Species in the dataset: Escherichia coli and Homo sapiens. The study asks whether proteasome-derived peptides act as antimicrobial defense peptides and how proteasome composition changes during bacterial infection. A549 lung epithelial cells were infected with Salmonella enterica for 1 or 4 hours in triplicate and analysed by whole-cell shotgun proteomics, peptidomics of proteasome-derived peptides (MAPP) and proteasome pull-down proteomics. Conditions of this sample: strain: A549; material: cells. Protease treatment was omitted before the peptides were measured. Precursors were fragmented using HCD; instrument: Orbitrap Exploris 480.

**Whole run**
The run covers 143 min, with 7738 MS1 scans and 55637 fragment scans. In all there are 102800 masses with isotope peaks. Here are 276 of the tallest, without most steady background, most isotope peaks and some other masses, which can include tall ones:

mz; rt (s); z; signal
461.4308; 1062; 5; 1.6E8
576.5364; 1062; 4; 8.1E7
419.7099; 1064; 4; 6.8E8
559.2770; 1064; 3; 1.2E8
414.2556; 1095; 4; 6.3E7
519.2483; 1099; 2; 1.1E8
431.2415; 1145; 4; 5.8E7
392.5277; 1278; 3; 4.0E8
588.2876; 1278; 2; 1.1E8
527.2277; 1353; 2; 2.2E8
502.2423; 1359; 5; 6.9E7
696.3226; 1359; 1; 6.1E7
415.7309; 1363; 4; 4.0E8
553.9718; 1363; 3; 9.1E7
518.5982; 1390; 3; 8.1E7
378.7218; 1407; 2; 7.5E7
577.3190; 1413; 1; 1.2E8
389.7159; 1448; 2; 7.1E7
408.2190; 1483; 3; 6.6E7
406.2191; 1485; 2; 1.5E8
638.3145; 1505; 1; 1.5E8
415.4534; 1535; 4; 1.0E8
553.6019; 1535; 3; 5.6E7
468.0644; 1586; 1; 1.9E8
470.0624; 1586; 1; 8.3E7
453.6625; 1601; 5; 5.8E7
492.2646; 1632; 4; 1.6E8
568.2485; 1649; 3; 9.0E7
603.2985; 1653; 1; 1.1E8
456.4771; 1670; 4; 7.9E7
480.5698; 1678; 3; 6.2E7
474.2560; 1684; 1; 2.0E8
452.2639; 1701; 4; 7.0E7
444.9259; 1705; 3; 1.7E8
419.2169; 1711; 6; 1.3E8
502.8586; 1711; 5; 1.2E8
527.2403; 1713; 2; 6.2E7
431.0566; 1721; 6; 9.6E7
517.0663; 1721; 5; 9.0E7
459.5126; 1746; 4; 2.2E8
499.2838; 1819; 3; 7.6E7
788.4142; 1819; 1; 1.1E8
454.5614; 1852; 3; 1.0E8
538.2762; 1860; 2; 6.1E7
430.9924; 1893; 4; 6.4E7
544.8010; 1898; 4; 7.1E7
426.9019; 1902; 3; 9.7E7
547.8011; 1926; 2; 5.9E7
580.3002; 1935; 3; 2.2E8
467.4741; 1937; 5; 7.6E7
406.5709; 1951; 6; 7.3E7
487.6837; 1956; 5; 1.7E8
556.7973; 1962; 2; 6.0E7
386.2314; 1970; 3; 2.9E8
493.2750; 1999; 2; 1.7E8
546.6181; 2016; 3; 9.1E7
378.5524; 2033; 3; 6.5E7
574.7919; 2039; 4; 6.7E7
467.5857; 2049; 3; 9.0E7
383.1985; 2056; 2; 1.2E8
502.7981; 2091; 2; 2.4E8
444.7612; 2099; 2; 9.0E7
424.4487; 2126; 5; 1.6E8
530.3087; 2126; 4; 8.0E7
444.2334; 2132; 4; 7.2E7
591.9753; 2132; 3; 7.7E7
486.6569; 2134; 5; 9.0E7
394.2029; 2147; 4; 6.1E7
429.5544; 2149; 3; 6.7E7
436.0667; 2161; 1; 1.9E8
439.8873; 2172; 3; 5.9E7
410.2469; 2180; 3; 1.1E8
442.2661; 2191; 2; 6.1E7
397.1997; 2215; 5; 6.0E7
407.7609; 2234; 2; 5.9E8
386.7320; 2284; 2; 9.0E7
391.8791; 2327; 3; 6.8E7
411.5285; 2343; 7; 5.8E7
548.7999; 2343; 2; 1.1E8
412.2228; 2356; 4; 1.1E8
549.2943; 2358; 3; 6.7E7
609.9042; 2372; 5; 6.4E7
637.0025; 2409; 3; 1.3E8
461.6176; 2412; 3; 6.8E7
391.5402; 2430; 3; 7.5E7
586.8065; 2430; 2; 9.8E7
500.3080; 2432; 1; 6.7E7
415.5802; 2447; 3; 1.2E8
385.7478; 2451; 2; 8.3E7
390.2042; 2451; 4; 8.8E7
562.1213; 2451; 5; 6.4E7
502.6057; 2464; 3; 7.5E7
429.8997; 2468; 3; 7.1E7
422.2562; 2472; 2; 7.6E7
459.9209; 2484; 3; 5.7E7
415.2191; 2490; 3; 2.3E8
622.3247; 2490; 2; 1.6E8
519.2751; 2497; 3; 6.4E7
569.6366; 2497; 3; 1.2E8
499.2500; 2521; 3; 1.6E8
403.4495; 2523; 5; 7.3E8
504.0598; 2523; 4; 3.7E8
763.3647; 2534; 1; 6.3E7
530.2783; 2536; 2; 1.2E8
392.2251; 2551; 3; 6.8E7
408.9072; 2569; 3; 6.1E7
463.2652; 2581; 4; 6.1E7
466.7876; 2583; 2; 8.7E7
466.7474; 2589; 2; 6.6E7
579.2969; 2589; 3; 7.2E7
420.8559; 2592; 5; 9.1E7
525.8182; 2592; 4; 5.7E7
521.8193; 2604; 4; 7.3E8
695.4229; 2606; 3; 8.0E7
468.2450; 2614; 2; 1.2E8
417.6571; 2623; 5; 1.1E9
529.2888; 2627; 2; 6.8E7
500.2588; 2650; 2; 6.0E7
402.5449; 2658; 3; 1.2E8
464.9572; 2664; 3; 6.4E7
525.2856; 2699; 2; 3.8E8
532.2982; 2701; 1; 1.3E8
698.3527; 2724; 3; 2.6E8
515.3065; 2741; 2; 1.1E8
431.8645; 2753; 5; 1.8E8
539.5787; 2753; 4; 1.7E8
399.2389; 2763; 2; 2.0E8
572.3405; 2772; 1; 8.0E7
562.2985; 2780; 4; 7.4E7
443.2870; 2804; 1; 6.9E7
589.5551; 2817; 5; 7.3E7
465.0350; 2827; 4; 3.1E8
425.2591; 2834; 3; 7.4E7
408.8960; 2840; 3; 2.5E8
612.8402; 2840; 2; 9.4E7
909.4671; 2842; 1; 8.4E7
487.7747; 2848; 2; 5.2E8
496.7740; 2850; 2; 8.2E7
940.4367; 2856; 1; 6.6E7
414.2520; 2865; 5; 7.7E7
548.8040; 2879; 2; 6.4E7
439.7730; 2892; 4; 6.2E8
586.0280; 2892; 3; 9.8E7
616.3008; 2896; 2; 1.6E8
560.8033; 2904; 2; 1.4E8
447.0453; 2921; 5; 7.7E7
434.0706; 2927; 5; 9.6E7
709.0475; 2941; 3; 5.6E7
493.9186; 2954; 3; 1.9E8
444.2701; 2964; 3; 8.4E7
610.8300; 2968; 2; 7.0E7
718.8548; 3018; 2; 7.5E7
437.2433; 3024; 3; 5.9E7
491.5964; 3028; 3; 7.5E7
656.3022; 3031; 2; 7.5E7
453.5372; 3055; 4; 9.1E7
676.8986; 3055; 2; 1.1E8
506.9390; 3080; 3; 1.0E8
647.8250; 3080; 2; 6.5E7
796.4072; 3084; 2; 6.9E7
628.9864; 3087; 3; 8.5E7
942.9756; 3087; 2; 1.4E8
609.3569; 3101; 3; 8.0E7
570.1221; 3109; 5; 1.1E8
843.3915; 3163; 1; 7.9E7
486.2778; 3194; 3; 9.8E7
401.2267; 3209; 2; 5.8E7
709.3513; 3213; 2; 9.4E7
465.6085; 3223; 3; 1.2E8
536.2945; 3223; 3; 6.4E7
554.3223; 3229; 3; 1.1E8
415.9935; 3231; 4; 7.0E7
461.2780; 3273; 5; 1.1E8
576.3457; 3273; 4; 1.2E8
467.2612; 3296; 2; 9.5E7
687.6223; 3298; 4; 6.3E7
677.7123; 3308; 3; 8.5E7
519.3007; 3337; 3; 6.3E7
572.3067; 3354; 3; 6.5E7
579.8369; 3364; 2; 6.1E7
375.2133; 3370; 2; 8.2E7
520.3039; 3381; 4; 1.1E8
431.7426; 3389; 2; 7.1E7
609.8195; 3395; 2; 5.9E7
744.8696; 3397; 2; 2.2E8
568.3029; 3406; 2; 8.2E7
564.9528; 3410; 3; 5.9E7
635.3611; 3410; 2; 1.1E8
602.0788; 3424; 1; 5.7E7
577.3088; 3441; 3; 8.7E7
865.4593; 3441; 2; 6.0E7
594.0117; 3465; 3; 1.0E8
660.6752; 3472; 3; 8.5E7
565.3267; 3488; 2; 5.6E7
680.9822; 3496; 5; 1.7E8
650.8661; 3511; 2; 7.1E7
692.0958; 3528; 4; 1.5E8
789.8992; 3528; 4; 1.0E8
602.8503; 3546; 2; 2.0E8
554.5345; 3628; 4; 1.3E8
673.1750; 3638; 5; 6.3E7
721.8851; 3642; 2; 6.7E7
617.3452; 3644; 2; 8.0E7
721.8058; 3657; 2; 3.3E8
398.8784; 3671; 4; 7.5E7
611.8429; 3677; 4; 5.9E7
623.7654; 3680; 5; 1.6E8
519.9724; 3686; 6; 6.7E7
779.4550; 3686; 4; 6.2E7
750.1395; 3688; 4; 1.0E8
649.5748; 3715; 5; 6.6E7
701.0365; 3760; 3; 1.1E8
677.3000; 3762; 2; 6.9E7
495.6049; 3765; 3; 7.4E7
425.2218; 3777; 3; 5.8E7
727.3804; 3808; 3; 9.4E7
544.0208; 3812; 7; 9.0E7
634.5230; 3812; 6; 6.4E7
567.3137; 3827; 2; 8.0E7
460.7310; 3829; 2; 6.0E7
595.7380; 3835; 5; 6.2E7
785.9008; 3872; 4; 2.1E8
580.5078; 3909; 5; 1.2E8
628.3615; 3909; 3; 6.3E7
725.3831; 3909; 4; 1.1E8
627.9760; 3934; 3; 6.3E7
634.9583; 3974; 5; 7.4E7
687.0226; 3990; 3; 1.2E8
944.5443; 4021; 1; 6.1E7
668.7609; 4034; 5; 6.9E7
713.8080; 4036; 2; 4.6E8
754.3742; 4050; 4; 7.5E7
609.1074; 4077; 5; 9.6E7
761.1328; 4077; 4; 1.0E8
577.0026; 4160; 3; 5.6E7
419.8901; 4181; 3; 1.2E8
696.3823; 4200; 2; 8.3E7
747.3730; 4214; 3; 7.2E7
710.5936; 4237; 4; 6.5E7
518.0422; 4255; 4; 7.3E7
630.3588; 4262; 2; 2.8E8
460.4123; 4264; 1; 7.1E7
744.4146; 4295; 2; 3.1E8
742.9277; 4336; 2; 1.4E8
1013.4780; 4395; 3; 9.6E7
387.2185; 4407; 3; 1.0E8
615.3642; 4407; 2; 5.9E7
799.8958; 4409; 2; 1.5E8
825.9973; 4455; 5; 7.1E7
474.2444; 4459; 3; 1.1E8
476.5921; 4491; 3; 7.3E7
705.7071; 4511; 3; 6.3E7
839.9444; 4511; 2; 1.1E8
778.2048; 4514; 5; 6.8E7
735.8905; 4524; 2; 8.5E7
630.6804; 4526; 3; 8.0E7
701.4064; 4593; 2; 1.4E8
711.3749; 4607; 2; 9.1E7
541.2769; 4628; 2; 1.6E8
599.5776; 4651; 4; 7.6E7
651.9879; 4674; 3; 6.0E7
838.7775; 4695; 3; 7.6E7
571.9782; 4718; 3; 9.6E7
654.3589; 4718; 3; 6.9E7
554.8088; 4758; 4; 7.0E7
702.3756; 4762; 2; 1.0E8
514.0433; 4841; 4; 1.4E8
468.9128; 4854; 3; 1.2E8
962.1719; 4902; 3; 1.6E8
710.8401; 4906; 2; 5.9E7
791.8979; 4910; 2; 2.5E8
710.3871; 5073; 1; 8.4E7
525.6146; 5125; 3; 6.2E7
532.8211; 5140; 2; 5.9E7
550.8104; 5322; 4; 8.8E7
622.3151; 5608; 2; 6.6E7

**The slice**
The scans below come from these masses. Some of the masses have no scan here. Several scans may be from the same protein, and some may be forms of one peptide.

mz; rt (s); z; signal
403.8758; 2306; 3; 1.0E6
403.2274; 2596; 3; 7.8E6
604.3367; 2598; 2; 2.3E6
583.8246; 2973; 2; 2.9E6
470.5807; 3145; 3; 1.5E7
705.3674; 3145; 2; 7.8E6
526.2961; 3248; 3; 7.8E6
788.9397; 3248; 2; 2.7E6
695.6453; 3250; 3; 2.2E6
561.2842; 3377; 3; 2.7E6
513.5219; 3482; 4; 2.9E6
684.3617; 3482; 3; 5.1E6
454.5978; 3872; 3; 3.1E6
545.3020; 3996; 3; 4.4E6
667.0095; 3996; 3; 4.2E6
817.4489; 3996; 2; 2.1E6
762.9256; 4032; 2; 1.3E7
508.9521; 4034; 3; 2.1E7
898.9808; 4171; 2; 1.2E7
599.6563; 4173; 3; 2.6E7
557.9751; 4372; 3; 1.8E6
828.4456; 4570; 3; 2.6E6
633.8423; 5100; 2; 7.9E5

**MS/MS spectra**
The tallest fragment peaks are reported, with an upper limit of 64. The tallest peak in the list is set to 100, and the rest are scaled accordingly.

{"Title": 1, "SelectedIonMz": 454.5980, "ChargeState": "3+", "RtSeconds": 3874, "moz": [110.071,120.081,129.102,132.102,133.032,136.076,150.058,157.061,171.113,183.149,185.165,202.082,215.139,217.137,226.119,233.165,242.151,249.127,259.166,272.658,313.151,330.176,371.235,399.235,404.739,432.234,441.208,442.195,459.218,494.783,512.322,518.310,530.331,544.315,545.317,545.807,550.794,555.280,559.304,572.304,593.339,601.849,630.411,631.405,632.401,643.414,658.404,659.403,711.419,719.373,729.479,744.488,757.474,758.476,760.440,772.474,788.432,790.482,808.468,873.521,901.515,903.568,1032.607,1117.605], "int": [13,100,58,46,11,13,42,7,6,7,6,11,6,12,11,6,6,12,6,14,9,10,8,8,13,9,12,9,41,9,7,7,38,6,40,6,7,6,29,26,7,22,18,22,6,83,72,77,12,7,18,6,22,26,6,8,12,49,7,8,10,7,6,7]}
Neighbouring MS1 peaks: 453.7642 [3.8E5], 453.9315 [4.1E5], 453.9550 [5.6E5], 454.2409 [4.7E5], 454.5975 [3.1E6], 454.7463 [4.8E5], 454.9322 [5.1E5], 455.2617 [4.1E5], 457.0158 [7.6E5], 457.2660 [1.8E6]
Fragment ions: 120.081 (imm F), 132.102 (y1), 202.082 (b2), 313.151 (b3-17), 330.176 (b3), 399.235 (internal LRE), 441.208 (b4-18), 442.195 (b4-17), 459.218 (b4), 494.783 (b8^2+), 512.322 (y4-18), 530.331 (y4), 550.794 (b9-17^2+), 555.280 (b5-17), 559.304 (b9^2+), 572.304 (b5), 643.414 (y5), 719.373 (b6), 772.474 (y6-18), 790.482 (y6), 903.568 (y7), 1032.607 (y8), 1117.605 (b9)
ID: SNKEIFLRELI - 99%

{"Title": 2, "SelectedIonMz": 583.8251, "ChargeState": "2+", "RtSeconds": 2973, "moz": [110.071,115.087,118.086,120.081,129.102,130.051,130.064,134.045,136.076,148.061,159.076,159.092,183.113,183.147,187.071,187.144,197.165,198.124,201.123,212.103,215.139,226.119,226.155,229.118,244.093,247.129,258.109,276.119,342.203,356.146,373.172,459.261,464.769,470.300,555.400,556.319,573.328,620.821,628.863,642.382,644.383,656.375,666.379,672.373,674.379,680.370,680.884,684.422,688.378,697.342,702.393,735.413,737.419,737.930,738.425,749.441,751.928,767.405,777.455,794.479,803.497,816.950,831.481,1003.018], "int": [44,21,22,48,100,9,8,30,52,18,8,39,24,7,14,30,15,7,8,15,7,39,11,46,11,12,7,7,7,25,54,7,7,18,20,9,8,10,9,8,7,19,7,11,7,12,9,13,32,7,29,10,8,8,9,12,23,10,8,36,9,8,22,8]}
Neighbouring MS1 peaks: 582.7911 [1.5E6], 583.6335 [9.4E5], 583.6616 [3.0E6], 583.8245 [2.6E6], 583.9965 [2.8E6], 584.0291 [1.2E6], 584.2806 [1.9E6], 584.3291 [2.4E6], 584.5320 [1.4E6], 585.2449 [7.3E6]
Fragment ions: 130.051 (y1-18), 148.061 (y1), 258.109 (y2-18), 276.119 (y2), 356.146 (y3-17), 373.172 (y3), 470.300 (b4), 777.455 (b7-17), 794.479 (b7)
ID: KIDIIPNPQE - 90%

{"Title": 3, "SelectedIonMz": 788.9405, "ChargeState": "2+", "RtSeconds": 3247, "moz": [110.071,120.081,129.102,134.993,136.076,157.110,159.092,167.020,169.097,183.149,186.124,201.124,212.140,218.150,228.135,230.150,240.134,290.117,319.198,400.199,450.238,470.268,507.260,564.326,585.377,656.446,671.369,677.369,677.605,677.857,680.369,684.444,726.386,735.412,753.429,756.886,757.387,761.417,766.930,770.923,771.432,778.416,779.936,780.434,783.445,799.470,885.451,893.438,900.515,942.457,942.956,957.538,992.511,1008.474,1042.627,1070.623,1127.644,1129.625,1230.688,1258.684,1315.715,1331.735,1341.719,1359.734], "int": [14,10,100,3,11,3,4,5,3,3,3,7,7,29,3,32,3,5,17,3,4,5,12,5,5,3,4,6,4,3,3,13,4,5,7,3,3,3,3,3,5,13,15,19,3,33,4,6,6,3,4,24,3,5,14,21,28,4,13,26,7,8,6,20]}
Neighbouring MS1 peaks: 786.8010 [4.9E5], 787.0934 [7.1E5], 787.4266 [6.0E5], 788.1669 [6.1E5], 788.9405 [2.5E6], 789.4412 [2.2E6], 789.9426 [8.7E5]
Fragment ions: 201.124 (y2-17), 212.140 (internal TK-18), 218.150 (y2), 228.135 (internal GIG), 230.150 (internal TK), 290.117 (internal GMT), 319.198 (y3), 450.238 (y4), 470.268 (b9-18^2+), 507.260 (y5), 564.326 (b11^2+), 585.377 (b5), 656.446 (a6), 671.369 (b13-18^2+), 677.369 (y7), 680.369 (b13^2+), 684.444 (b6), 735.412 (b14-18^2+), 778.416 (y8), 779.936 (parent-18^2+), 780.434 (parent-17^2+), 799.470 (b7), 893.438 (y9), 900.515 (b8), 957.538 (b9), 992.511 (y10), 1042.627 (a10), 1070.623 (b10), 1127.644 (b11), 1230.688 (a12), 1258.684 (b12), 1331.735 (a13), 1341.719 (b13-18), 1359.734 (b13)
ID: RTLTIVDTGIGMTKA - 50%; else RTLTLVDTGIGMTKA - 50%

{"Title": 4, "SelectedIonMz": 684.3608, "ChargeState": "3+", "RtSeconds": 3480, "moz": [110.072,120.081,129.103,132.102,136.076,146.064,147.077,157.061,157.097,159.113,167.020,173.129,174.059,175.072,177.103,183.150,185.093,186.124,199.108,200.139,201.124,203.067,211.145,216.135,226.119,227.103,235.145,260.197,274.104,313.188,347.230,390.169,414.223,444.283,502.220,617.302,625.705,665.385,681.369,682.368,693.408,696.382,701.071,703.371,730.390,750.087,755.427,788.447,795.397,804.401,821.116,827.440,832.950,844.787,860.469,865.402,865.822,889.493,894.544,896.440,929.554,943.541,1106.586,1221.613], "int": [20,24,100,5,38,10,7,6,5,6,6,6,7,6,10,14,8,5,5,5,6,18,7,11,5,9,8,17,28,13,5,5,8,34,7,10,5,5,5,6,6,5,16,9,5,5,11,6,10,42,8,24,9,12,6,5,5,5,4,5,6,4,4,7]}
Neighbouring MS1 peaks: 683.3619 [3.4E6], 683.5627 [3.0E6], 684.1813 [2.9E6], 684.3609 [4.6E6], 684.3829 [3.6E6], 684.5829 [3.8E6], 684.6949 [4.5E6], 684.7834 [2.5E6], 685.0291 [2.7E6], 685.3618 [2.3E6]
Fragment ions: 132.102 (y1), 136.076 (imm Y), 175.072 (a2), 203.067 (b2), 260.197 (y2), 274.104 (b3), 313.188 (internal PSK), 347.230 (y3), 444.283 (y4), 502.220 (b5), 755.427 (y7-18), 795.397 (b14-18^2+), 804.401 (b14^2+), 832.950 (y14^2+), 860.469 (y8), 889.493 (y15^2+), 896.440 (b16^2+)
ID: SDALDKIRYESLTDPSKL - 99%

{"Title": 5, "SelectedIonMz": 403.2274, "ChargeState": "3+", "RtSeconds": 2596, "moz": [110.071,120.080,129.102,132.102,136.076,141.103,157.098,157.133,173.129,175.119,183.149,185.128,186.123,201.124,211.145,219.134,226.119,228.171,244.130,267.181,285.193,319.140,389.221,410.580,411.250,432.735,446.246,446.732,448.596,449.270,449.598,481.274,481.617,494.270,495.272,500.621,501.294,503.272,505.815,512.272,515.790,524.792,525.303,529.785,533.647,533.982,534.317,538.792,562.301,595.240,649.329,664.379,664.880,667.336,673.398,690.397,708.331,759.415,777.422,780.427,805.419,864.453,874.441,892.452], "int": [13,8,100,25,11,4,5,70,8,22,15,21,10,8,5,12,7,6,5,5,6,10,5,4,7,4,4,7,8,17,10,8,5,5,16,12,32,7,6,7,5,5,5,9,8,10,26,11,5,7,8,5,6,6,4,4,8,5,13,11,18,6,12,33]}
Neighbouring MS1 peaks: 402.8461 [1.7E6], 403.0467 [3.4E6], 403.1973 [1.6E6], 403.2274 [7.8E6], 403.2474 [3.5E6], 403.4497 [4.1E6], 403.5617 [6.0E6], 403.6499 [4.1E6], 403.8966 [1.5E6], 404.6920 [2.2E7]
Fragment ions: 132.102 (y1), 136.076 (imm Y), 157.133 (a2), 185.128 (b2), 201.124 (y2-18), 219.134 (y2), 446.246 (y7-17^2+), 495.272 (b8^2+), 503.272 (y8-18^2+), 512.272 (y8^2+), 529.785 (b9-18^2+), 538.792 (b9^2+), 562.301 (internal IRYE), 649.329 (y5-18), 667.336 (y5), 780.427 (y6)
ID: ALDKIRYESL - 99%

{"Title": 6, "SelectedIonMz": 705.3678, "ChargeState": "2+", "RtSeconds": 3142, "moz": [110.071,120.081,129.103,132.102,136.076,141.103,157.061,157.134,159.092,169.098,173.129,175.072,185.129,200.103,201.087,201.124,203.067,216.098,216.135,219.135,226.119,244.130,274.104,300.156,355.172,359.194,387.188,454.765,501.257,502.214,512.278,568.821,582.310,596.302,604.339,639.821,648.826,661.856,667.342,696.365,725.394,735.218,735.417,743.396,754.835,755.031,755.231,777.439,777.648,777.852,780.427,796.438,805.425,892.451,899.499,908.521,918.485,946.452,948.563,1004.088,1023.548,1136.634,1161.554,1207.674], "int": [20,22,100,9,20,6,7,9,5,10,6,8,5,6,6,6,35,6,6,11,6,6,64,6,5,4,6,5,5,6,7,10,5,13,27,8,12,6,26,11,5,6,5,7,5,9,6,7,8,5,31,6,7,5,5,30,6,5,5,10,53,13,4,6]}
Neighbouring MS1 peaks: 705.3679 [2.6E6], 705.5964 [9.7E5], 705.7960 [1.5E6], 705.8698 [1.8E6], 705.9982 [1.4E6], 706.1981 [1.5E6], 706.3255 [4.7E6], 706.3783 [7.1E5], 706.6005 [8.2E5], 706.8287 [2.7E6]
Relative to scan 5, this peptide measures about 202.06 Da heavier. Shared peaks include that scan's y1, y2, y5, y6 and y8^2+. Moved by the same mass, divided by the ion's charge: that scan's b2 to 387.188 (b4 here), b8^2+ to 596.302 (b10^2+ here), b9^2+ to 639.821 (b11^2+ here).
Fragment ions: 132.102 (y1), 136.076 (imm Y), 157.134 (internal AL-28), 175.072 (a2), 185.129 (internal AL), 201.124 (y2-18), 203.067 (b2), 216.135 (internal DK-28), 219.135 (y2), 244.130 (internal DK), 274.104 (b3), 300.156 (internal DAL), 359.194 (a4), 387.188 (b4), 454.765 (y7^2+), 502.214 (b5), 512.278 (y8^2+), 568.821 (y9^2+), 596.302 (b10^2+), 604.339 (y10^2+), 639.821 (b11^2+), 661.856 (y11^2+), 667.342 (y5), 696.365 (parent-18^2+), 743.396 (b7), 780.427 (y6), 899.499 (b8), 908.521 (y7), 1023.548 (y8), 1136.634 (y9), 1207.674 (y10)
ID: SDALDKIRYESL - 99%

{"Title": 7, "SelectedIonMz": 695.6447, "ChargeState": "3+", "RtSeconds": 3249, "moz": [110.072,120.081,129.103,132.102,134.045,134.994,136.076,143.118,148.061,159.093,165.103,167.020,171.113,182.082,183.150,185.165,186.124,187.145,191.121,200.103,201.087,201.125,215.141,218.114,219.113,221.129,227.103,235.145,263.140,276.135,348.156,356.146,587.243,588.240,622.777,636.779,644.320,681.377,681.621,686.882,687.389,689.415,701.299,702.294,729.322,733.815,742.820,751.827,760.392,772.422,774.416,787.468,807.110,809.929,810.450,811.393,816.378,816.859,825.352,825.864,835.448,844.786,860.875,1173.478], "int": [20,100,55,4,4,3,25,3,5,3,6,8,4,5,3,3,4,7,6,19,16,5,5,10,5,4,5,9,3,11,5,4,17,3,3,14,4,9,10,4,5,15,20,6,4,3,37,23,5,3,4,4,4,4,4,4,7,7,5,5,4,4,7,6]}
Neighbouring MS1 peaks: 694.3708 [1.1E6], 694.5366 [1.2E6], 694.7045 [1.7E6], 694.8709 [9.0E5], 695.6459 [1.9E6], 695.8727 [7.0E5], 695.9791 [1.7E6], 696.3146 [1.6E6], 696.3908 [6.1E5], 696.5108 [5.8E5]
Fragment ions: 110.072 (imm H), 120.081 (imm F), 200.103 (y2-18), 201.087 (y2-17), 218.114 (y2), 219.113 (internal FA), 227.103 (b2), 276.135 (internal FQ), 348.156 (y3-17), 356.146 (b3), 587.243 (b10^2+), 636.779 (b11^2+), 701.299 (b12^2+), 742.820 (b13-18^2+), 751.827 (b13^2+), 825.352 (b14^2+), 860.875 (b15^2+), 1173.478 (b10)
ID: PEEVHHGEEEVETFAFQA - 99%

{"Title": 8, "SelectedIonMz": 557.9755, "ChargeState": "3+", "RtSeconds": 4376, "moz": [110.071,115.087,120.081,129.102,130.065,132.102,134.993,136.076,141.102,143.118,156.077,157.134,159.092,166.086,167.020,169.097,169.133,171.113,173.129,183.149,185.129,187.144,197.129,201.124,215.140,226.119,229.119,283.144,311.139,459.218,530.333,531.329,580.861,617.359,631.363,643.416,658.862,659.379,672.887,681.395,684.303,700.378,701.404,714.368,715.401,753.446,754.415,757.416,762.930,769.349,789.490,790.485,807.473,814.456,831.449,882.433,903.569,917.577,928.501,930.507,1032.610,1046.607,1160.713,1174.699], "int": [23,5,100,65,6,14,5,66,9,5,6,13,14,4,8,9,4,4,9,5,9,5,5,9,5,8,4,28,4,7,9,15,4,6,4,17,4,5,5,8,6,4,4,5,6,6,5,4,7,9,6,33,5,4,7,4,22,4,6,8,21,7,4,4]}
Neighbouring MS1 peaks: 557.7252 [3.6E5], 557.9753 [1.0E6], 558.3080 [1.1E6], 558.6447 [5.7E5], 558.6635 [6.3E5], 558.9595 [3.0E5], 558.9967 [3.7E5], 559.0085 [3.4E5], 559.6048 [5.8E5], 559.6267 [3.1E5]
Relative to scan 1, the neutral mass is about 310.13 Da heavier. The peaks in common include that scan's y1, y4, y5, y6, y7 and y8. Moved by the same mass, divided by the ion's charge: scan 1's b4 to 769.349 (b6 here), b5 to 882.433 (b7 here), b9^2+ to 714.368 (b11^2+ here).
Fragment ions: 120.081 (imm F), 132.102 (y1), 136.076 (imm Y), 283.144 (a2), 311.139 (b2), 459.218 (internal SNKE), 530.333 (y4), 580.861 (y9^2+), 643.416 (y5), 672.887 (y11-17^2+), 681.395 (y11^2+), 714.368 (b11^2+), 754.415 (y12-17^2+), 762.930 (y12^2+), 769.349 (b6), 790.485 (y6), 882.433 (b7), 903.569 (y7), 1032.610 (y8), 1160.713 (y9)
ID: FYSNKEIFLRELI - 99%

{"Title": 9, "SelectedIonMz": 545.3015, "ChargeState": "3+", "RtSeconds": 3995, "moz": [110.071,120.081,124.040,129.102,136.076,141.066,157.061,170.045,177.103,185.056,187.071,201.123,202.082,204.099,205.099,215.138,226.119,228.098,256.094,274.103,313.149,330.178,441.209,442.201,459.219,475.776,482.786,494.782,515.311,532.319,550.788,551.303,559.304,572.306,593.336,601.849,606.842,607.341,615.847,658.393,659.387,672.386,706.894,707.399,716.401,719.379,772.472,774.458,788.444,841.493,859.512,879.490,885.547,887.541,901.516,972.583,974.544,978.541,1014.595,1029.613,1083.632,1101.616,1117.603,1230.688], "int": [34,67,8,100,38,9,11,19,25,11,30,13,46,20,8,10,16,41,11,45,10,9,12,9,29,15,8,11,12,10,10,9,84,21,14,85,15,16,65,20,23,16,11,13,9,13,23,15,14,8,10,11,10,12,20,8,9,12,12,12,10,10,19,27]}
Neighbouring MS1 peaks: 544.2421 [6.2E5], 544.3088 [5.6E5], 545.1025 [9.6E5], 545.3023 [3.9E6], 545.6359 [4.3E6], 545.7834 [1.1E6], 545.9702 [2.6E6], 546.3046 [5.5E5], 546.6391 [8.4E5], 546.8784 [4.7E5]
Against scan 1, the neutral mass is about 272.11 Da heavier. The peaks in common include that scan's b2, b3, b4, b5, b6, b8^2+, b9 and b9^2+.
Fragment ions: 120.081 (imm F), 185.056 (b2-17), 187.071 (y2-17), 201.123 (internal IS), 202.082 (b2), 204.099 (y2), 274.103 (y3-17), 313.149 (b3-17), 330.178 (b3), 441.209 (b4-18), 459.219 (b4), 494.782 (b8^2+), 550.788 (b9-17^2+), 559.304 (b9^2+), 572.306 (b5), 606.842 (b10-18^2+), 607.341 (b10-17^2+), 615.847 (b10^2+), 672.386 (b11^2+), 706.894 (b12-18^2+), 707.399 (b12-17^2+), 719.379 (b6), 1117.603 (b9), 1230.688 (b10)
ID: SNKEIFLRELISNA - 99%

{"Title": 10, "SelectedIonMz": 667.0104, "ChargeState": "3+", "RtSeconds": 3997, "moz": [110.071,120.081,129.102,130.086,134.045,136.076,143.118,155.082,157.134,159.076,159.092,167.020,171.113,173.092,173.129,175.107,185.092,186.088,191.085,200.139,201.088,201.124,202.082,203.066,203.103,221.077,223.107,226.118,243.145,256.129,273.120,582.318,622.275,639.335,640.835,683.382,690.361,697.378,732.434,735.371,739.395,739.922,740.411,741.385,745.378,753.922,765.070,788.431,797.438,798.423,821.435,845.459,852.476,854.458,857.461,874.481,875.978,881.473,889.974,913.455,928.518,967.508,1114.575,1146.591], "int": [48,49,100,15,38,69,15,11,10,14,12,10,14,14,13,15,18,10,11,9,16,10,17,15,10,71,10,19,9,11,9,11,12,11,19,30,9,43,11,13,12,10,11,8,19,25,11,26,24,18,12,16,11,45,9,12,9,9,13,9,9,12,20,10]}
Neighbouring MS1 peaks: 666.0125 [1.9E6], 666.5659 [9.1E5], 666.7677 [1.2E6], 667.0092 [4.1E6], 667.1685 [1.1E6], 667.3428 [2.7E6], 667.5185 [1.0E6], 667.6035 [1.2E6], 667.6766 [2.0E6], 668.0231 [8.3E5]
Fragment ions: 120.081 (imm F), 134.045 (y1), 136.076 (imm Y), 159.076 (internal AS), 173.129 (internal IS-28), 186.088 (internal NA), 201.124 (internal IS), 202.082 (internal SN), 203.066 (y2-18), 221.077 (y2), 223.107 (a2), 243.145 (internal NK), 273.120 (internal SNA), 640.835 (b10^2+), 697.378 (b11^2+), 735.371 (b6), 745.378 (y13-17^2+), 753.922 (b12^2+), 788.431 (b13-18^2+), 797.438 (b13^2+), 845.459 (b14-18^2+), 854.458 (b14^2+), 881.473 (b15-17^2+), 889.974 (b15^2+)
ID: YSNKEIFLRELISNASD - 99%

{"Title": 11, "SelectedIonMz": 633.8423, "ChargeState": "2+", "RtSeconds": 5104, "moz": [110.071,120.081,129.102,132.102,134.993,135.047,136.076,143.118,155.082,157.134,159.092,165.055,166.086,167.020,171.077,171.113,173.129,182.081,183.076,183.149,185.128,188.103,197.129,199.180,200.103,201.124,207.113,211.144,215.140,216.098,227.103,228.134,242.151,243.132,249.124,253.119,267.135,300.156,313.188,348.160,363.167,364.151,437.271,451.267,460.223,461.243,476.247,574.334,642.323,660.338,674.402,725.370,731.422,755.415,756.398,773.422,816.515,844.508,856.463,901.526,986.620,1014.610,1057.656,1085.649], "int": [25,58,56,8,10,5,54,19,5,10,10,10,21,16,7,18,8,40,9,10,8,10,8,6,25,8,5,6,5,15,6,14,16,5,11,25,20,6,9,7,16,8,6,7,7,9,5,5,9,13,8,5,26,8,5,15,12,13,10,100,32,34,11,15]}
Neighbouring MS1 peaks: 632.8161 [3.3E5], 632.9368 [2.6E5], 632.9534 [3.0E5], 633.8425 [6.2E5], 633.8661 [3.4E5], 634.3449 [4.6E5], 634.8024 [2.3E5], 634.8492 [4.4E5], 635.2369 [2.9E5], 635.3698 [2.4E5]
Fragment ions: 120.081 (imm F), 166.086 (y1), 183.076 (b2-17), 200.103 (b2), 249.124 (y2-18), 267.135 (y2), 313.188 (b3), 348.160 (internal LM[+15.9949]S), 363.167 (y3-18), 364.151 (y3-17), 460.223 (b4), 461.243 (internal LM[+15.9949]SL), 476.247 (y4-18), 642.323 (b6-18), 660.338 (b6), 755.415 (b7-18), 756.398 (b7-17), 773.422 (b7)
ID: AQLM[+15.9949]SLIINTF - 99%

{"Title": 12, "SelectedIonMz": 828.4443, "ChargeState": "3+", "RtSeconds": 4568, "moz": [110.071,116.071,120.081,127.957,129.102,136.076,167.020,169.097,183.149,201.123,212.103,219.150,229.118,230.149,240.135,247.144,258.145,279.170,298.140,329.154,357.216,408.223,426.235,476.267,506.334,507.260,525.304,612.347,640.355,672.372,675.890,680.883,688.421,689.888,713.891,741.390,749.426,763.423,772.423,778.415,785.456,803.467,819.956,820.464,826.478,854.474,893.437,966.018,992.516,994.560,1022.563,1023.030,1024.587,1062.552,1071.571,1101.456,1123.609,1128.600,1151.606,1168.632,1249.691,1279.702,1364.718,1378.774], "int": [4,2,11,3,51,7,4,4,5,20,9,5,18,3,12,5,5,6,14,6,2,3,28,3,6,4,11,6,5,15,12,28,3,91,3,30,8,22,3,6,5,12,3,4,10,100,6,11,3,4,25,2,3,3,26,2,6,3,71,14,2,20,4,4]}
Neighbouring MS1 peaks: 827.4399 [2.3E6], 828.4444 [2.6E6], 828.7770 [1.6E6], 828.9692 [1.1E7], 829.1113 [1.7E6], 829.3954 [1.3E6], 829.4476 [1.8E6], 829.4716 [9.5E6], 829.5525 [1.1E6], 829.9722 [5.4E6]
Fragment ions: 201.123 (a2), 229.118 (b2), 507.260 (y5), 778.415 (b7), 893.437 (y9), 966.018 (y18^2+), 992.516 (y10), 1023.030 (y19^2+), 1062.552 (y20-18^2+), 1071.571 (y20^2+)
ID: DIIPNPQERTLTLVDTGIGMTKA - 90%

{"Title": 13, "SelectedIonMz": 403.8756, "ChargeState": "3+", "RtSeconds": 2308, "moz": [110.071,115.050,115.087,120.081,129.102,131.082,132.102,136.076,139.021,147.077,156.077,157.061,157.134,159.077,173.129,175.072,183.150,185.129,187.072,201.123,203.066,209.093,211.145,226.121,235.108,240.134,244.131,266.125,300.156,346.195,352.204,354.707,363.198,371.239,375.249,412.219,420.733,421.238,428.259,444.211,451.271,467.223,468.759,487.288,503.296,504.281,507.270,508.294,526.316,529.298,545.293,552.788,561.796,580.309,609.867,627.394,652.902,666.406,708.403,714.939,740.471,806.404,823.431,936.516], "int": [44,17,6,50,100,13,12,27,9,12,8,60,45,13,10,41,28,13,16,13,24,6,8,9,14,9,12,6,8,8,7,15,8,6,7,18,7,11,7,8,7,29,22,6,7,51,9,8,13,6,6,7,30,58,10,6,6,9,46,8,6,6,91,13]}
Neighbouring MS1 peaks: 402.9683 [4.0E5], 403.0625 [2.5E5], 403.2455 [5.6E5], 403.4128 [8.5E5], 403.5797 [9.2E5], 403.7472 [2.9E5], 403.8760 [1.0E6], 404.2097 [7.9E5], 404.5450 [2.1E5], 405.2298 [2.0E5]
Against scan 6, the neutral mass is about 200.12 Da lighter. Recurring here: that scan's b2. Moved by the same mass, divided by the ion's charge: scan 6's y5 to 467.223 (y3 here), y6 to 580.309 (y4 here), y7 to 708.403 (y5 here), y7^2+ to 354.707 (y5^2+ here), y8 to 823.431 (y6 here).
Fragment ions: 136.076 (imm Y), 157.134 (internal AL-28), 159.077 (internal DA-28), 175.072 (a2), 185.129 (internal AL), 187.072 (internal DA), 203.066 (b2), 244.131 (internal DK), 300.156 (internal DAL), 346.195 (y5-17^2+), 354.707 (y5^2+), 363.198 (b7-18^2+), 412.219 (y6^2+), 467.223 (y3), 468.759 (y7^2+), 504.281 (y8^2+), 552.788 (y9-18^2+), 561.796 (y9^2+), 580.309 (y4), 708.403 (y5), 806.404 (y6-17), 823.431 (y6), 936.516 (y7)
ID: SDALDKIRYE - 99%

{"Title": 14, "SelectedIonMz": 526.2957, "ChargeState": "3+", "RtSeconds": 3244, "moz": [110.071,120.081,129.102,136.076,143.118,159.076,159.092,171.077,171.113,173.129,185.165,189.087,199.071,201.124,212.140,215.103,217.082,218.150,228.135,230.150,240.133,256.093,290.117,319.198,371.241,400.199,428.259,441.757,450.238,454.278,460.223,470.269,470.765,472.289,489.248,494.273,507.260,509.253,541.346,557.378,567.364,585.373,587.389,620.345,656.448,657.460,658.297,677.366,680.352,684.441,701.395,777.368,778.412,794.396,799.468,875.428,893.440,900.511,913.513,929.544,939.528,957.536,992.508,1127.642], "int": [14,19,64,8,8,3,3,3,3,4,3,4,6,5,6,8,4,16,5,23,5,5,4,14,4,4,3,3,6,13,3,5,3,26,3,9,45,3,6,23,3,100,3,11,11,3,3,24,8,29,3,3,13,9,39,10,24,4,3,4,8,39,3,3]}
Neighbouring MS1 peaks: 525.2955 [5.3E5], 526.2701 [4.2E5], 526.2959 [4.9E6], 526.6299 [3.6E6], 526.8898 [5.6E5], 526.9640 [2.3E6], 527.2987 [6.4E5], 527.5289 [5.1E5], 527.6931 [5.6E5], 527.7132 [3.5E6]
Fragment ions: 143.118 (internal GI-28), 159.076 (internal TG), 171.113 (internal GI), 189.087 (internal DT-28), 199.071 (internal DT-18), 201.124 (y2-17), 212.140 (internal TK-18), 215.103 (internal VD), 217.082 (internal DT), 218.150 (y2), 228.135 (b4-17^2+), 230.150 (internal TK), 290.117 (internal GMT), 319.198 (y3), 371.241 (b3), 441.757 (b8-18^2+), 450.238 (y4), 454.278 (b4-18), 470.269 (b9-18^2+), 472.289 (b4), 489.248 (y5-18), 507.260 (y5), 557.378 (a5), 567.364 (b5-18), 585.373 (b5), 620.345 (y6), 656.448 (a6), 677.366 (y7), 684.441 (b6), 778.412 (y8), 799.468 (b7), 875.428 (y9-18), 893.440 (y9), 900.511 (b8), 929.544 (a9), 939.528 (b9-18), 957.536 (b9), 992.508 (y10), 1127.642 (b11)
ID: RTLTIVDTGIGMTKA - 50%; else RTLTLVDTGIGMTKA - 50%

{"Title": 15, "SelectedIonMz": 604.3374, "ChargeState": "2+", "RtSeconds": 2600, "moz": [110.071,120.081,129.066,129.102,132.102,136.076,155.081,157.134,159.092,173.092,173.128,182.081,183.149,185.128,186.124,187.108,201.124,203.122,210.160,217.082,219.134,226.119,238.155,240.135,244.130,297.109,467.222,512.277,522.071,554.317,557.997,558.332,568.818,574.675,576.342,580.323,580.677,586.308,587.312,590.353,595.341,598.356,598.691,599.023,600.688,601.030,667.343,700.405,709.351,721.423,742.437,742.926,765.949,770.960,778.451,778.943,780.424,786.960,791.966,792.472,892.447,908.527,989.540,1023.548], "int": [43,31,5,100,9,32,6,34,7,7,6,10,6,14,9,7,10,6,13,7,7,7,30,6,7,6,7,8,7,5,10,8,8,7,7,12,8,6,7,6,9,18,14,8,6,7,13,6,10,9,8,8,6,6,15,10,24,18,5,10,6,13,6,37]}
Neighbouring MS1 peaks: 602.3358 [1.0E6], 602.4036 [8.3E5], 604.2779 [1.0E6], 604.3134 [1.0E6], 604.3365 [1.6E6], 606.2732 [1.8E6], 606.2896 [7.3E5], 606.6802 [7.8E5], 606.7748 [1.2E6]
The same neutral mass as scan 5, in a different charge state and at about the same time. The peaks in common include scan 5's b2, y1, y2, y5, y6 and y8^2+.
Fragment ions: 132.102 (y1), 136.076 (imm Y), 157.134 (a2), 185.128 (b2), 201.124 (y2-18), 219.134 (y2), 512.277 (y8^2+), 568.818 (y9^2+), 667.343 (y5), 780.424 (y6), 908.527 (y7), 989.540 (b8), 1023.548 (y8)
ID: ALDKIRYESL - 99%

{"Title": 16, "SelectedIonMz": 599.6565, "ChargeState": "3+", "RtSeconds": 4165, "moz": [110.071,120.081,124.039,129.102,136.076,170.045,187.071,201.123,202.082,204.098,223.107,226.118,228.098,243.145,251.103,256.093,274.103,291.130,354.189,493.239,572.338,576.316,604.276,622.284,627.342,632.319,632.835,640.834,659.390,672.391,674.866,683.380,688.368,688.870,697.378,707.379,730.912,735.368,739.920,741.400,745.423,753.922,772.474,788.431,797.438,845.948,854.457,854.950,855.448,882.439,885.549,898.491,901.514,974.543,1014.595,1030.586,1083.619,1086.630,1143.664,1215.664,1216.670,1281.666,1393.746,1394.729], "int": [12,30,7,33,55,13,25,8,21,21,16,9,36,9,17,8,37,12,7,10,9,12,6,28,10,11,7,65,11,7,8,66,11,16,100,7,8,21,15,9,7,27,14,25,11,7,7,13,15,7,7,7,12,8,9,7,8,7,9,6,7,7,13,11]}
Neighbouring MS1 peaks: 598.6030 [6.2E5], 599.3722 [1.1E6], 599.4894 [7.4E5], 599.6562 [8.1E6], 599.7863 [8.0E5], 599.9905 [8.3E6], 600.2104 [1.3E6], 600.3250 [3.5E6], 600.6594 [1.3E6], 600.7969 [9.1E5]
Compared with scan 9, the neutral mass is about 163.07 Da heavier. The peaks in common include scan 9's y2. Moved by the same mass, divided by the ion's charge: that scan's b3 to 493.239 (b4 here), b4 to 622.284 (b5 here), b5 to 735.368 (b6 here), b6 to 882.439 (b7 here), b8^2+ to 576.316 (b9^2+ here).
Fragment ions: 120.081 (imm F), 136.076 (imm Y), 187.071 (y2-17), 201.123 (internal IS), 202.082 (internal SN), 204.098 (y2), 223.107 (a2), 243.145 (internal NK), 251.103 (b2), 274.103 (y3-17), 291.130 (y3), 493.239 (b4), 576.316 (b9^2+), 604.276 (b5-18), 622.284 (b5), 632.319 (b10-17^2+), 640.834 (b10^2+), 688.368 (b11-18^2+), 688.870 (b11-17^2+), 697.378 (b11^2+), 735.368 (b6), 753.922 (b12^2+), 788.431 (b13-18^2+), 797.438 (b13^2+), 845.948 (b14-17^2+), 854.457 (b14^2+), 882.439 (b7), 1393.746 (b11)
ID: YSNKEIFLRELISNA - 99%

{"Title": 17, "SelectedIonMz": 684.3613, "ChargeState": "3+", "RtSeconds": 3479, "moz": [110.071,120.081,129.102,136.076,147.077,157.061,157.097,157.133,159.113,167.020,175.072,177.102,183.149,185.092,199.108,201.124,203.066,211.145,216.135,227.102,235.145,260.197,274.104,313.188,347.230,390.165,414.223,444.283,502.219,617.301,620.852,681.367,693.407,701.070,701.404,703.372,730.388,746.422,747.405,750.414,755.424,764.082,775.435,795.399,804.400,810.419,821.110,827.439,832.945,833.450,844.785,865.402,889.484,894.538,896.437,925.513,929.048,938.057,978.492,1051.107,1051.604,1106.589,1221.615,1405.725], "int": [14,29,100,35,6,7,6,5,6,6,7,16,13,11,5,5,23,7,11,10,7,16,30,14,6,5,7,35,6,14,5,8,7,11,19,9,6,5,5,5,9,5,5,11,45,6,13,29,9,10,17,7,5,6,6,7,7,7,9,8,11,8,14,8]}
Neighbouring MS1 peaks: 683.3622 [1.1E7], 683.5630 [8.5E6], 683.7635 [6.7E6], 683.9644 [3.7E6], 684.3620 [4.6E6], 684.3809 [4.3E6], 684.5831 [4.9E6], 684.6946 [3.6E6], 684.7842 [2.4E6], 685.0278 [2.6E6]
The same precursor as scan 4 and at about the same time. Recurring here: scan 4's b5, b14^2+, b16^2+, y2, y3, y4, y14^2+ and y15^2+.
Fragment ions: 136.076 (imm Y), 175.072 (a2), 203.066 (b2), 260.197 (y2), 274.104 (b3), 313.188 (internal PSK), 347.230 (y3), 444.283 (y4), 502.219 (b5), 755.424 (y7-18), 775.435 (y13^2+), 795.399 (b14-18^2+), 804.400 (b14^2+), 832.945 (y14^2+), 833.450 (y14^2+ M+1), 889.484 (y15^2+), 896.437 (b16^2+)
ID: SDALDKIRYESLTDPSKL - 90%

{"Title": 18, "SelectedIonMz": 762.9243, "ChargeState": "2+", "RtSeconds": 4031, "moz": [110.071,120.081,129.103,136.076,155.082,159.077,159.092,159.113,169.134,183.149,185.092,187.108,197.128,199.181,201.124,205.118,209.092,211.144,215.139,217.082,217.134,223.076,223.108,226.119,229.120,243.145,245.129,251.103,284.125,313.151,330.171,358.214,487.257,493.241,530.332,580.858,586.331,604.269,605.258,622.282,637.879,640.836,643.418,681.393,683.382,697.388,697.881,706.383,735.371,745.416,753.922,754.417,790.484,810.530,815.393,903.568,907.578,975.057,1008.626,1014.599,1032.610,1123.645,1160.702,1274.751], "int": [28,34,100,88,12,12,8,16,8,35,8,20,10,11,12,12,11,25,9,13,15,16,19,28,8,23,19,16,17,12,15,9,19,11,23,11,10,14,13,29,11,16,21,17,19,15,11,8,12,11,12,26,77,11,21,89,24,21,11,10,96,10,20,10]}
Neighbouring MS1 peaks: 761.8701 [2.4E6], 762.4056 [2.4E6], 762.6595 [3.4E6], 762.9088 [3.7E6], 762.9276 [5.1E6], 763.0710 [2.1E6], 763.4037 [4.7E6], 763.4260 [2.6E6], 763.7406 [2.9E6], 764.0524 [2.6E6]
Compared with scan 8, the neutral mass is about 147.07 Da lighter. The peaks in common include that scan's y4, y5, y6, y7, y8, y9, y9^2+ and y11^2+. Shifted by that mass, divided by the ion's charge: scan 8's b6 to 622.282 (b5 here), b7 to 735.371 (b6 here), b11^2+ to 640.836 (b10^2+ here).
Fragment ions: 120.081 (imm F), 136.076 (imm Y), 223.108 (a2), 243.145 (internal NK), 251.103 (b2), 493.241 (b4), 530.332 (y4), 580.858 (y9^2+), 604.269 (b5-18), 605.258 (b5-17), 622.282 (b5), 637.879 (y10^2+), 640.836 (b10^2+), 643.418 (y5), 681.393 (y11^2+), 697.388 (b11^2+), 735.371 (b6), 753.922 (parent-18^2+), 754.417 (parent-17^2+), 790.484 (y6), 903.568 (y7), 1014.599 (y8-18), 1032.610 (y8), 1160.702 (y9), 1274.751 (y10)
ID: YSNKEIFLRELI - 99%

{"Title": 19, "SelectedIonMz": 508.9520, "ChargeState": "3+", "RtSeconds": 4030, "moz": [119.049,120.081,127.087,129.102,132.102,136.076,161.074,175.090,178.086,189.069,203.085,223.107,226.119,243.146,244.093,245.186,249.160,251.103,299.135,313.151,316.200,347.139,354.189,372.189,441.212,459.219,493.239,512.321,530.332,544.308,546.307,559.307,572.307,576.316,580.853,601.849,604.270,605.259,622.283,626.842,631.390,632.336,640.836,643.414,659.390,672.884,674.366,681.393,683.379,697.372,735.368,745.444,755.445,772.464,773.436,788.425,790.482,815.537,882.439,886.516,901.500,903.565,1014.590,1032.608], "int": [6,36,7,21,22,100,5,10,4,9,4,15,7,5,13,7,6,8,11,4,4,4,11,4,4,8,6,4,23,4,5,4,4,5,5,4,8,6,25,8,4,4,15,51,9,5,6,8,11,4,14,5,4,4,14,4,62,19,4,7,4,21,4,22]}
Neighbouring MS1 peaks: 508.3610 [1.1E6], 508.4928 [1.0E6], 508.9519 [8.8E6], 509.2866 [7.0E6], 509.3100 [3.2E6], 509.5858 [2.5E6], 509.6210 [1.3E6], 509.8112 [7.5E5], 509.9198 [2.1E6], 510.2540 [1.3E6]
Same neutral mass as scan 18, in a different charge state and at about the same time. Recurring here: that scan's b11^2+, y4, y5, y6, y7, y8, y9^2+ and y11^2+.
Fragment ions: 120.081 (imm F), 132.102 (y1), 136.076 (imm Y), 223.107 (a2), 243.146 (internal NK), 245.186 (y2), 251.103 (b2), 347.139 (b3-18), 372.189 (internal NKE), 459.219 (internal SNKE), 493.239 (b4), 512.321 (y4-18), 530.332 (y4), 546.307 (internal FLRE), 576.316 (b9^2+), 580.853 (y9^2+), 604.270 (b5-18), 605.259 (b5-17), 622.283 (b5), 640.836 (b10^2+), 643.414 (y5), 672.884 (y11-17^2+), 681.393 (y11^2+), 697.372 (b11^2+), 735.368 (b6), 790.482 (y6), 882.439 (b7), 903.565 (y7), 1014.590 (y8-18), 1032.608 (y8)
ID: YSNKEIFLRELI - 99%

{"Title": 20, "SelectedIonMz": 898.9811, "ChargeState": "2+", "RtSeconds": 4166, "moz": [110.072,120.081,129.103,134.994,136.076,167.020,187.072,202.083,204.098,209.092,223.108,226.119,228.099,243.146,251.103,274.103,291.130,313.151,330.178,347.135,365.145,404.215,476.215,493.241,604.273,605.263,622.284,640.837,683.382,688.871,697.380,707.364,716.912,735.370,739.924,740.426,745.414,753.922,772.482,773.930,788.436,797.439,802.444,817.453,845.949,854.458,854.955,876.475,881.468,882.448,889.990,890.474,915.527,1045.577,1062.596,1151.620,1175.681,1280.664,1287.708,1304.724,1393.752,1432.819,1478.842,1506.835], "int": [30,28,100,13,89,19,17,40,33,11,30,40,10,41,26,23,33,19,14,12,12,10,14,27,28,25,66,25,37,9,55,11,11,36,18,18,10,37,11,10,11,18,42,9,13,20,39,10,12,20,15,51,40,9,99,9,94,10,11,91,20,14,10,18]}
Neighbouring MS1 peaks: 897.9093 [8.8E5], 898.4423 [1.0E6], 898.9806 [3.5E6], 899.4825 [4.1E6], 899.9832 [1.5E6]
Same neutral mass as scan 16, at another charge and at about the same time. The peaks in common include that scan's b10^2+, b11, b11^2+, b12^2+, b13^2+, b14^2+, y2 and y3.
Fragment ions: 120.081 (imm F), 136.076 (imm Y), 187.072 (y2-17), 202.083 (internal SN), 204.098 (y2), 223.108 (a2), 243.146 (internal NK), 251.103 (b2), 274.103 (y3-17), 291.130 (y3), 330.178 (internal SNK), 347.135 (b3-18), 365.145 (b3), 404.215 (y4), 476.215 (b4-17), 493.241 (b4), 604.273 (b5-18), 605.263 (b5-17), 622.284 (b5), 640.837 (b10^2+), 688.871 (b11-17^2+), 697.380 (b11^2+), 716.912 (y12^2+), 735.370 (b6), 745.414 (b12-17^2+), 753.922 (b12^2+), 773.930 (y13^2+), 788.436 (b13-18^2+), 797.439 (b13^2+), 802.444 (y7), 817.453 (y14^2+), 845.949 (b14-17^2+), 854.458 (b14^2+), 854.955 (b14^2+ M+1), 890.474 (parent-17^2+), 915.527 (y8), 1045.577 (y9-17), 1062.596 (y9), 1151.620 (b9), 1175.681 (y10), 1280.664 (b10), 1287.708 (y11-17), 1304.724 (y11), 1393.752 (b11), 1432.819 (y12), 1478.842 (a12), 1506.835 (b12)
ID: YSNKEIFLRELISNA - 99%

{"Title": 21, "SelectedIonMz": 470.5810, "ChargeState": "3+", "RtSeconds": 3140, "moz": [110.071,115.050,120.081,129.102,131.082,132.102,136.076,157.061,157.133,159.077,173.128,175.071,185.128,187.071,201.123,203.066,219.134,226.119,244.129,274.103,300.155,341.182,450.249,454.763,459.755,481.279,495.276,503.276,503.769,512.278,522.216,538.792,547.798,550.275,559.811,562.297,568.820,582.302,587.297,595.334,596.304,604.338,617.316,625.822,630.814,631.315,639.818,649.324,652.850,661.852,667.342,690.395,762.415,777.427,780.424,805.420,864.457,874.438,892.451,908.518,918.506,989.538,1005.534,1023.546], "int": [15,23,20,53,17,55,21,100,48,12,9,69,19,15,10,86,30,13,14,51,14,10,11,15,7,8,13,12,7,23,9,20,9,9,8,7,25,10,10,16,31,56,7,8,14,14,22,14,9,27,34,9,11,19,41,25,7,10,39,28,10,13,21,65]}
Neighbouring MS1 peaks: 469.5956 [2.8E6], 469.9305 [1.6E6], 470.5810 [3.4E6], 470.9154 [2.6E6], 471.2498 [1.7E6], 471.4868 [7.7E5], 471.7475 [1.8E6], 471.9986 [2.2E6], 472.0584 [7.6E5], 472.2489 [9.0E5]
Same neutral mass as scan 6, in a different charge state and at about the same time. Recurring here: scan 6's y6, y7, y7^2+, y8, y8^2+, y9^2+, y10^2+ and y11^2+.
Fragment ions: 132.102 (y1), 136.076 (imm Y), 157.133 (internal AL-28), 159.077 (internal DA-28), 175.071 (a2), 185.128 (internal AL), 187.071 (internal DA), 201.123 (y2-18), 203.066 (b2), 219.134 (y2), 244.129 (internal DK), 274.103 (b3), 300.155 (internal DAL), 450.249 (b8^2+), 454.763 (y7^2+), 503.276 (y8-18^2+), 503.769 (y8-17^2+), 512.278 (y8^2+), 559.811 (y9-18^2+), 562.297 (internal IRYE), 568.820 (y9^2+), 587.297 (b10-18^2+), 595.334 (y10-18^2+), 596.304 (b10^2+), 604.338 (y10^2+), 630.814 (b11-18^2+), 631.315 (b11-18^2+ M+1), 639.818 (b11^2+), 649.324 (y5-18), 652.850 (y11-18^2+), 661.852 (y11^2+), 667.342 (y5), 762.415 (y6-18), 780.424 (y6), 908.518 (y7), 1005.534 (y8-18), 1023.546 (y8)
ID: SDALDKIRYESL - 99%

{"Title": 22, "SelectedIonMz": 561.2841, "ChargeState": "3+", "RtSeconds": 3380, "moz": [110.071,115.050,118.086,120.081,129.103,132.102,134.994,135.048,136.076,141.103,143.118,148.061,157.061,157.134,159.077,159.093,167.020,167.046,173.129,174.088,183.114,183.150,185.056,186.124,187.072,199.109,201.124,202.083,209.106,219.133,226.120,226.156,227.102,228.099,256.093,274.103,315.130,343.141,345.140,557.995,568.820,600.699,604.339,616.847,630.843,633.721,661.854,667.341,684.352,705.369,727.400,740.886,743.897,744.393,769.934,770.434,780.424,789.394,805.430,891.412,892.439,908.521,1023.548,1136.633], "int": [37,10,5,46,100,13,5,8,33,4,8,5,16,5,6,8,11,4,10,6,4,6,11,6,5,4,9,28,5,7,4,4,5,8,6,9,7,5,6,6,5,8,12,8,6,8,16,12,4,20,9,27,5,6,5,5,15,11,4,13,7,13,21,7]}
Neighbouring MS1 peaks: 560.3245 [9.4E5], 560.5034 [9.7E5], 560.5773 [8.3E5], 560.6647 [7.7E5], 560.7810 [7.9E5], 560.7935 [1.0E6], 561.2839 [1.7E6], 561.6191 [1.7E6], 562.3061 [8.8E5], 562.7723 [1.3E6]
Compared with scan 21, the neutral mass is about 272.11 Da heavier. The peaks in common include that scan's y2, y5, y6, y7, y8, y9^2+, y10^2+ and y11^2+.
Fragment ions: 132.102 (y1), 136.076 (imm Y), 174.088 (a2), 185.056 (b2-17), 201.124 (y2-18), 202.083 (b2), 219.133 (y2), 256.093 (b3-17), 274.103 (internal ASD), 345.140 (internal ASDA), 568.820 (y9^2+), 604.339 (y10^2+), 661.854 (y11^2+), 667.341 (y5), 705.369 (y12^2+), 740.886 (y13^2+), 780.424 (y6), 789.394 (y14-17^2+), 908.521 (y7), 1023.548 (y8), 1136.633 (y9)
ID: SNASDALDKIRYESL - 99%

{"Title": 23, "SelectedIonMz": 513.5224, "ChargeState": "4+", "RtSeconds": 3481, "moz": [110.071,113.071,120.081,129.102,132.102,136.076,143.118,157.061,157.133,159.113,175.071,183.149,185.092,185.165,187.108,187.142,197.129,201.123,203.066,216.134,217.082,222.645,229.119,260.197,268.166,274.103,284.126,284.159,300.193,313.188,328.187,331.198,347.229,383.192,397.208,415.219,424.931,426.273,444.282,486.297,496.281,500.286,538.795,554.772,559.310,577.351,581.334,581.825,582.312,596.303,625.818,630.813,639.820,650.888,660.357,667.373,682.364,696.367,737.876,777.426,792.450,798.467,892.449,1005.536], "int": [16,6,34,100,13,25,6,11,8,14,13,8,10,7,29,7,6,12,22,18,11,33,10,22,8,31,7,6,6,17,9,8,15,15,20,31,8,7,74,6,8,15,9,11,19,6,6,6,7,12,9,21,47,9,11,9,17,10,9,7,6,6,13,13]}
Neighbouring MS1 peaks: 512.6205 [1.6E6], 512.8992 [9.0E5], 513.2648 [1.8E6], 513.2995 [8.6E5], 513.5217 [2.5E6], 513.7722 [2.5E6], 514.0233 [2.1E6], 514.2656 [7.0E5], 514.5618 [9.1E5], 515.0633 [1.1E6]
Same neutral mass as scan 4, at another charge and at about the same time. Shared peaks include that scan's b2, b3, y1, y2, y3 and y4.
Fragment ions: 132.102 (y1), 136.076 (imm Y), 175.071 (a2), 203.066 (b2), 222.645 (y4^2+), 260.197 (y2), 274.103 (b3), 313.188 (internal PSK), 347.229 (y3), 426.273 (y4-18), 444.282 (y4), 559.310 (y5), 596.303 (b10^2+), 630.813 (b11-18^2+), 639.820 (b11^2+), 660.357 (y6), 696.367 (b12^2+), 737.876 (b13-18^2+)
ID: SDALDKIRYESLTDPSKL - 99%

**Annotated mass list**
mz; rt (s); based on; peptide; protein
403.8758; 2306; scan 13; SDALDKIRYE; HSP90AB1 (or a close relative)
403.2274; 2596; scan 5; ALDKIRYESL; HSP90AB1 (or a close relative)
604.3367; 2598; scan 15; ALDKIRYESL; HSP90AB1 (or a close relative)
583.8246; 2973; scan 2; KIDIIPNPQE; HSP90AB1 (or a close relative)
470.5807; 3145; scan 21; SDALDKIRYESL; HSP90AB1 (or a close relative)
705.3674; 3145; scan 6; SDALDKIRYESL; HSP90AB1 (or a close relative)
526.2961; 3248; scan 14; RTLTIVDTGIGMTKA (I or L uncertain); HSP90AB1 (or a close relative)
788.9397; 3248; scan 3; RTLTIVDTGIGMTKA (I or L uncertain); HSP90AB1 (or a close relative)
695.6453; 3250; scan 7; PEEVHHGEEEVETFAFQA; HSP90AB1 (or a close relative)
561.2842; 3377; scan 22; SNASDALDKIRYESL; HSP90AB1 (or a close relative)
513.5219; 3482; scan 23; SDALDKIRYESLTDPSKL; HSP90AB1 (or a close relative)
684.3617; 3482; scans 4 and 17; SDALDKIRYESLTDPSKL; HSP90AB1 (or a close relative)
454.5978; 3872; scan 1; SNKEIFLRELI; HSP90AB1 (or a close relative)
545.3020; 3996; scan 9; SNKEIFLRELISNA; HSP90AB1 (or a close relative)
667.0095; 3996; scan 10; YSNKEIFLRELISNASD; HSP90AB1 (or a close relative)
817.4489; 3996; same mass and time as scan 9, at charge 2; SNKEIFLRELISNA; HSP90AB1 (or a close relative)
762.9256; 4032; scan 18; YSNKEIFLRELI; HSP90AB1 (or a close relative)
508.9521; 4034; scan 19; YSNKEIFLRELI; HSP90AB1 (or a close relative)
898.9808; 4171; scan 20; YSNKEIFLRELISNA; HSP90AB1 (or a close relative)
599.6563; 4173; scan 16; YSNKEIFLRELISNA; HSP90AB1 (or a close relative)
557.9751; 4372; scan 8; FYSNKEIFLRELI; HSP90AB1 (or a close relative)
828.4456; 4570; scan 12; DIIPNPQERTLTLVDTGIGMTKA; HSP90AB1
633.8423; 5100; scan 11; AQLM[+15.9949]SLIINTF; HSP90AB1 (or a close relative)

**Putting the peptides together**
- Scans 1, 2, 3, 4, 5, 6, 7, 8, 9, 10, 11, 12, 13, 14, 15, 16, 17, 18, 19, 20, 21, 22 and 23: 16 peptides of Heat shock protein HSP 90-beta (HSP90AB1, P08238). These scans cover residues 2-19, 22-65 and 72-96 of its 724 residues. 15 of the peptides could also come from a close relative.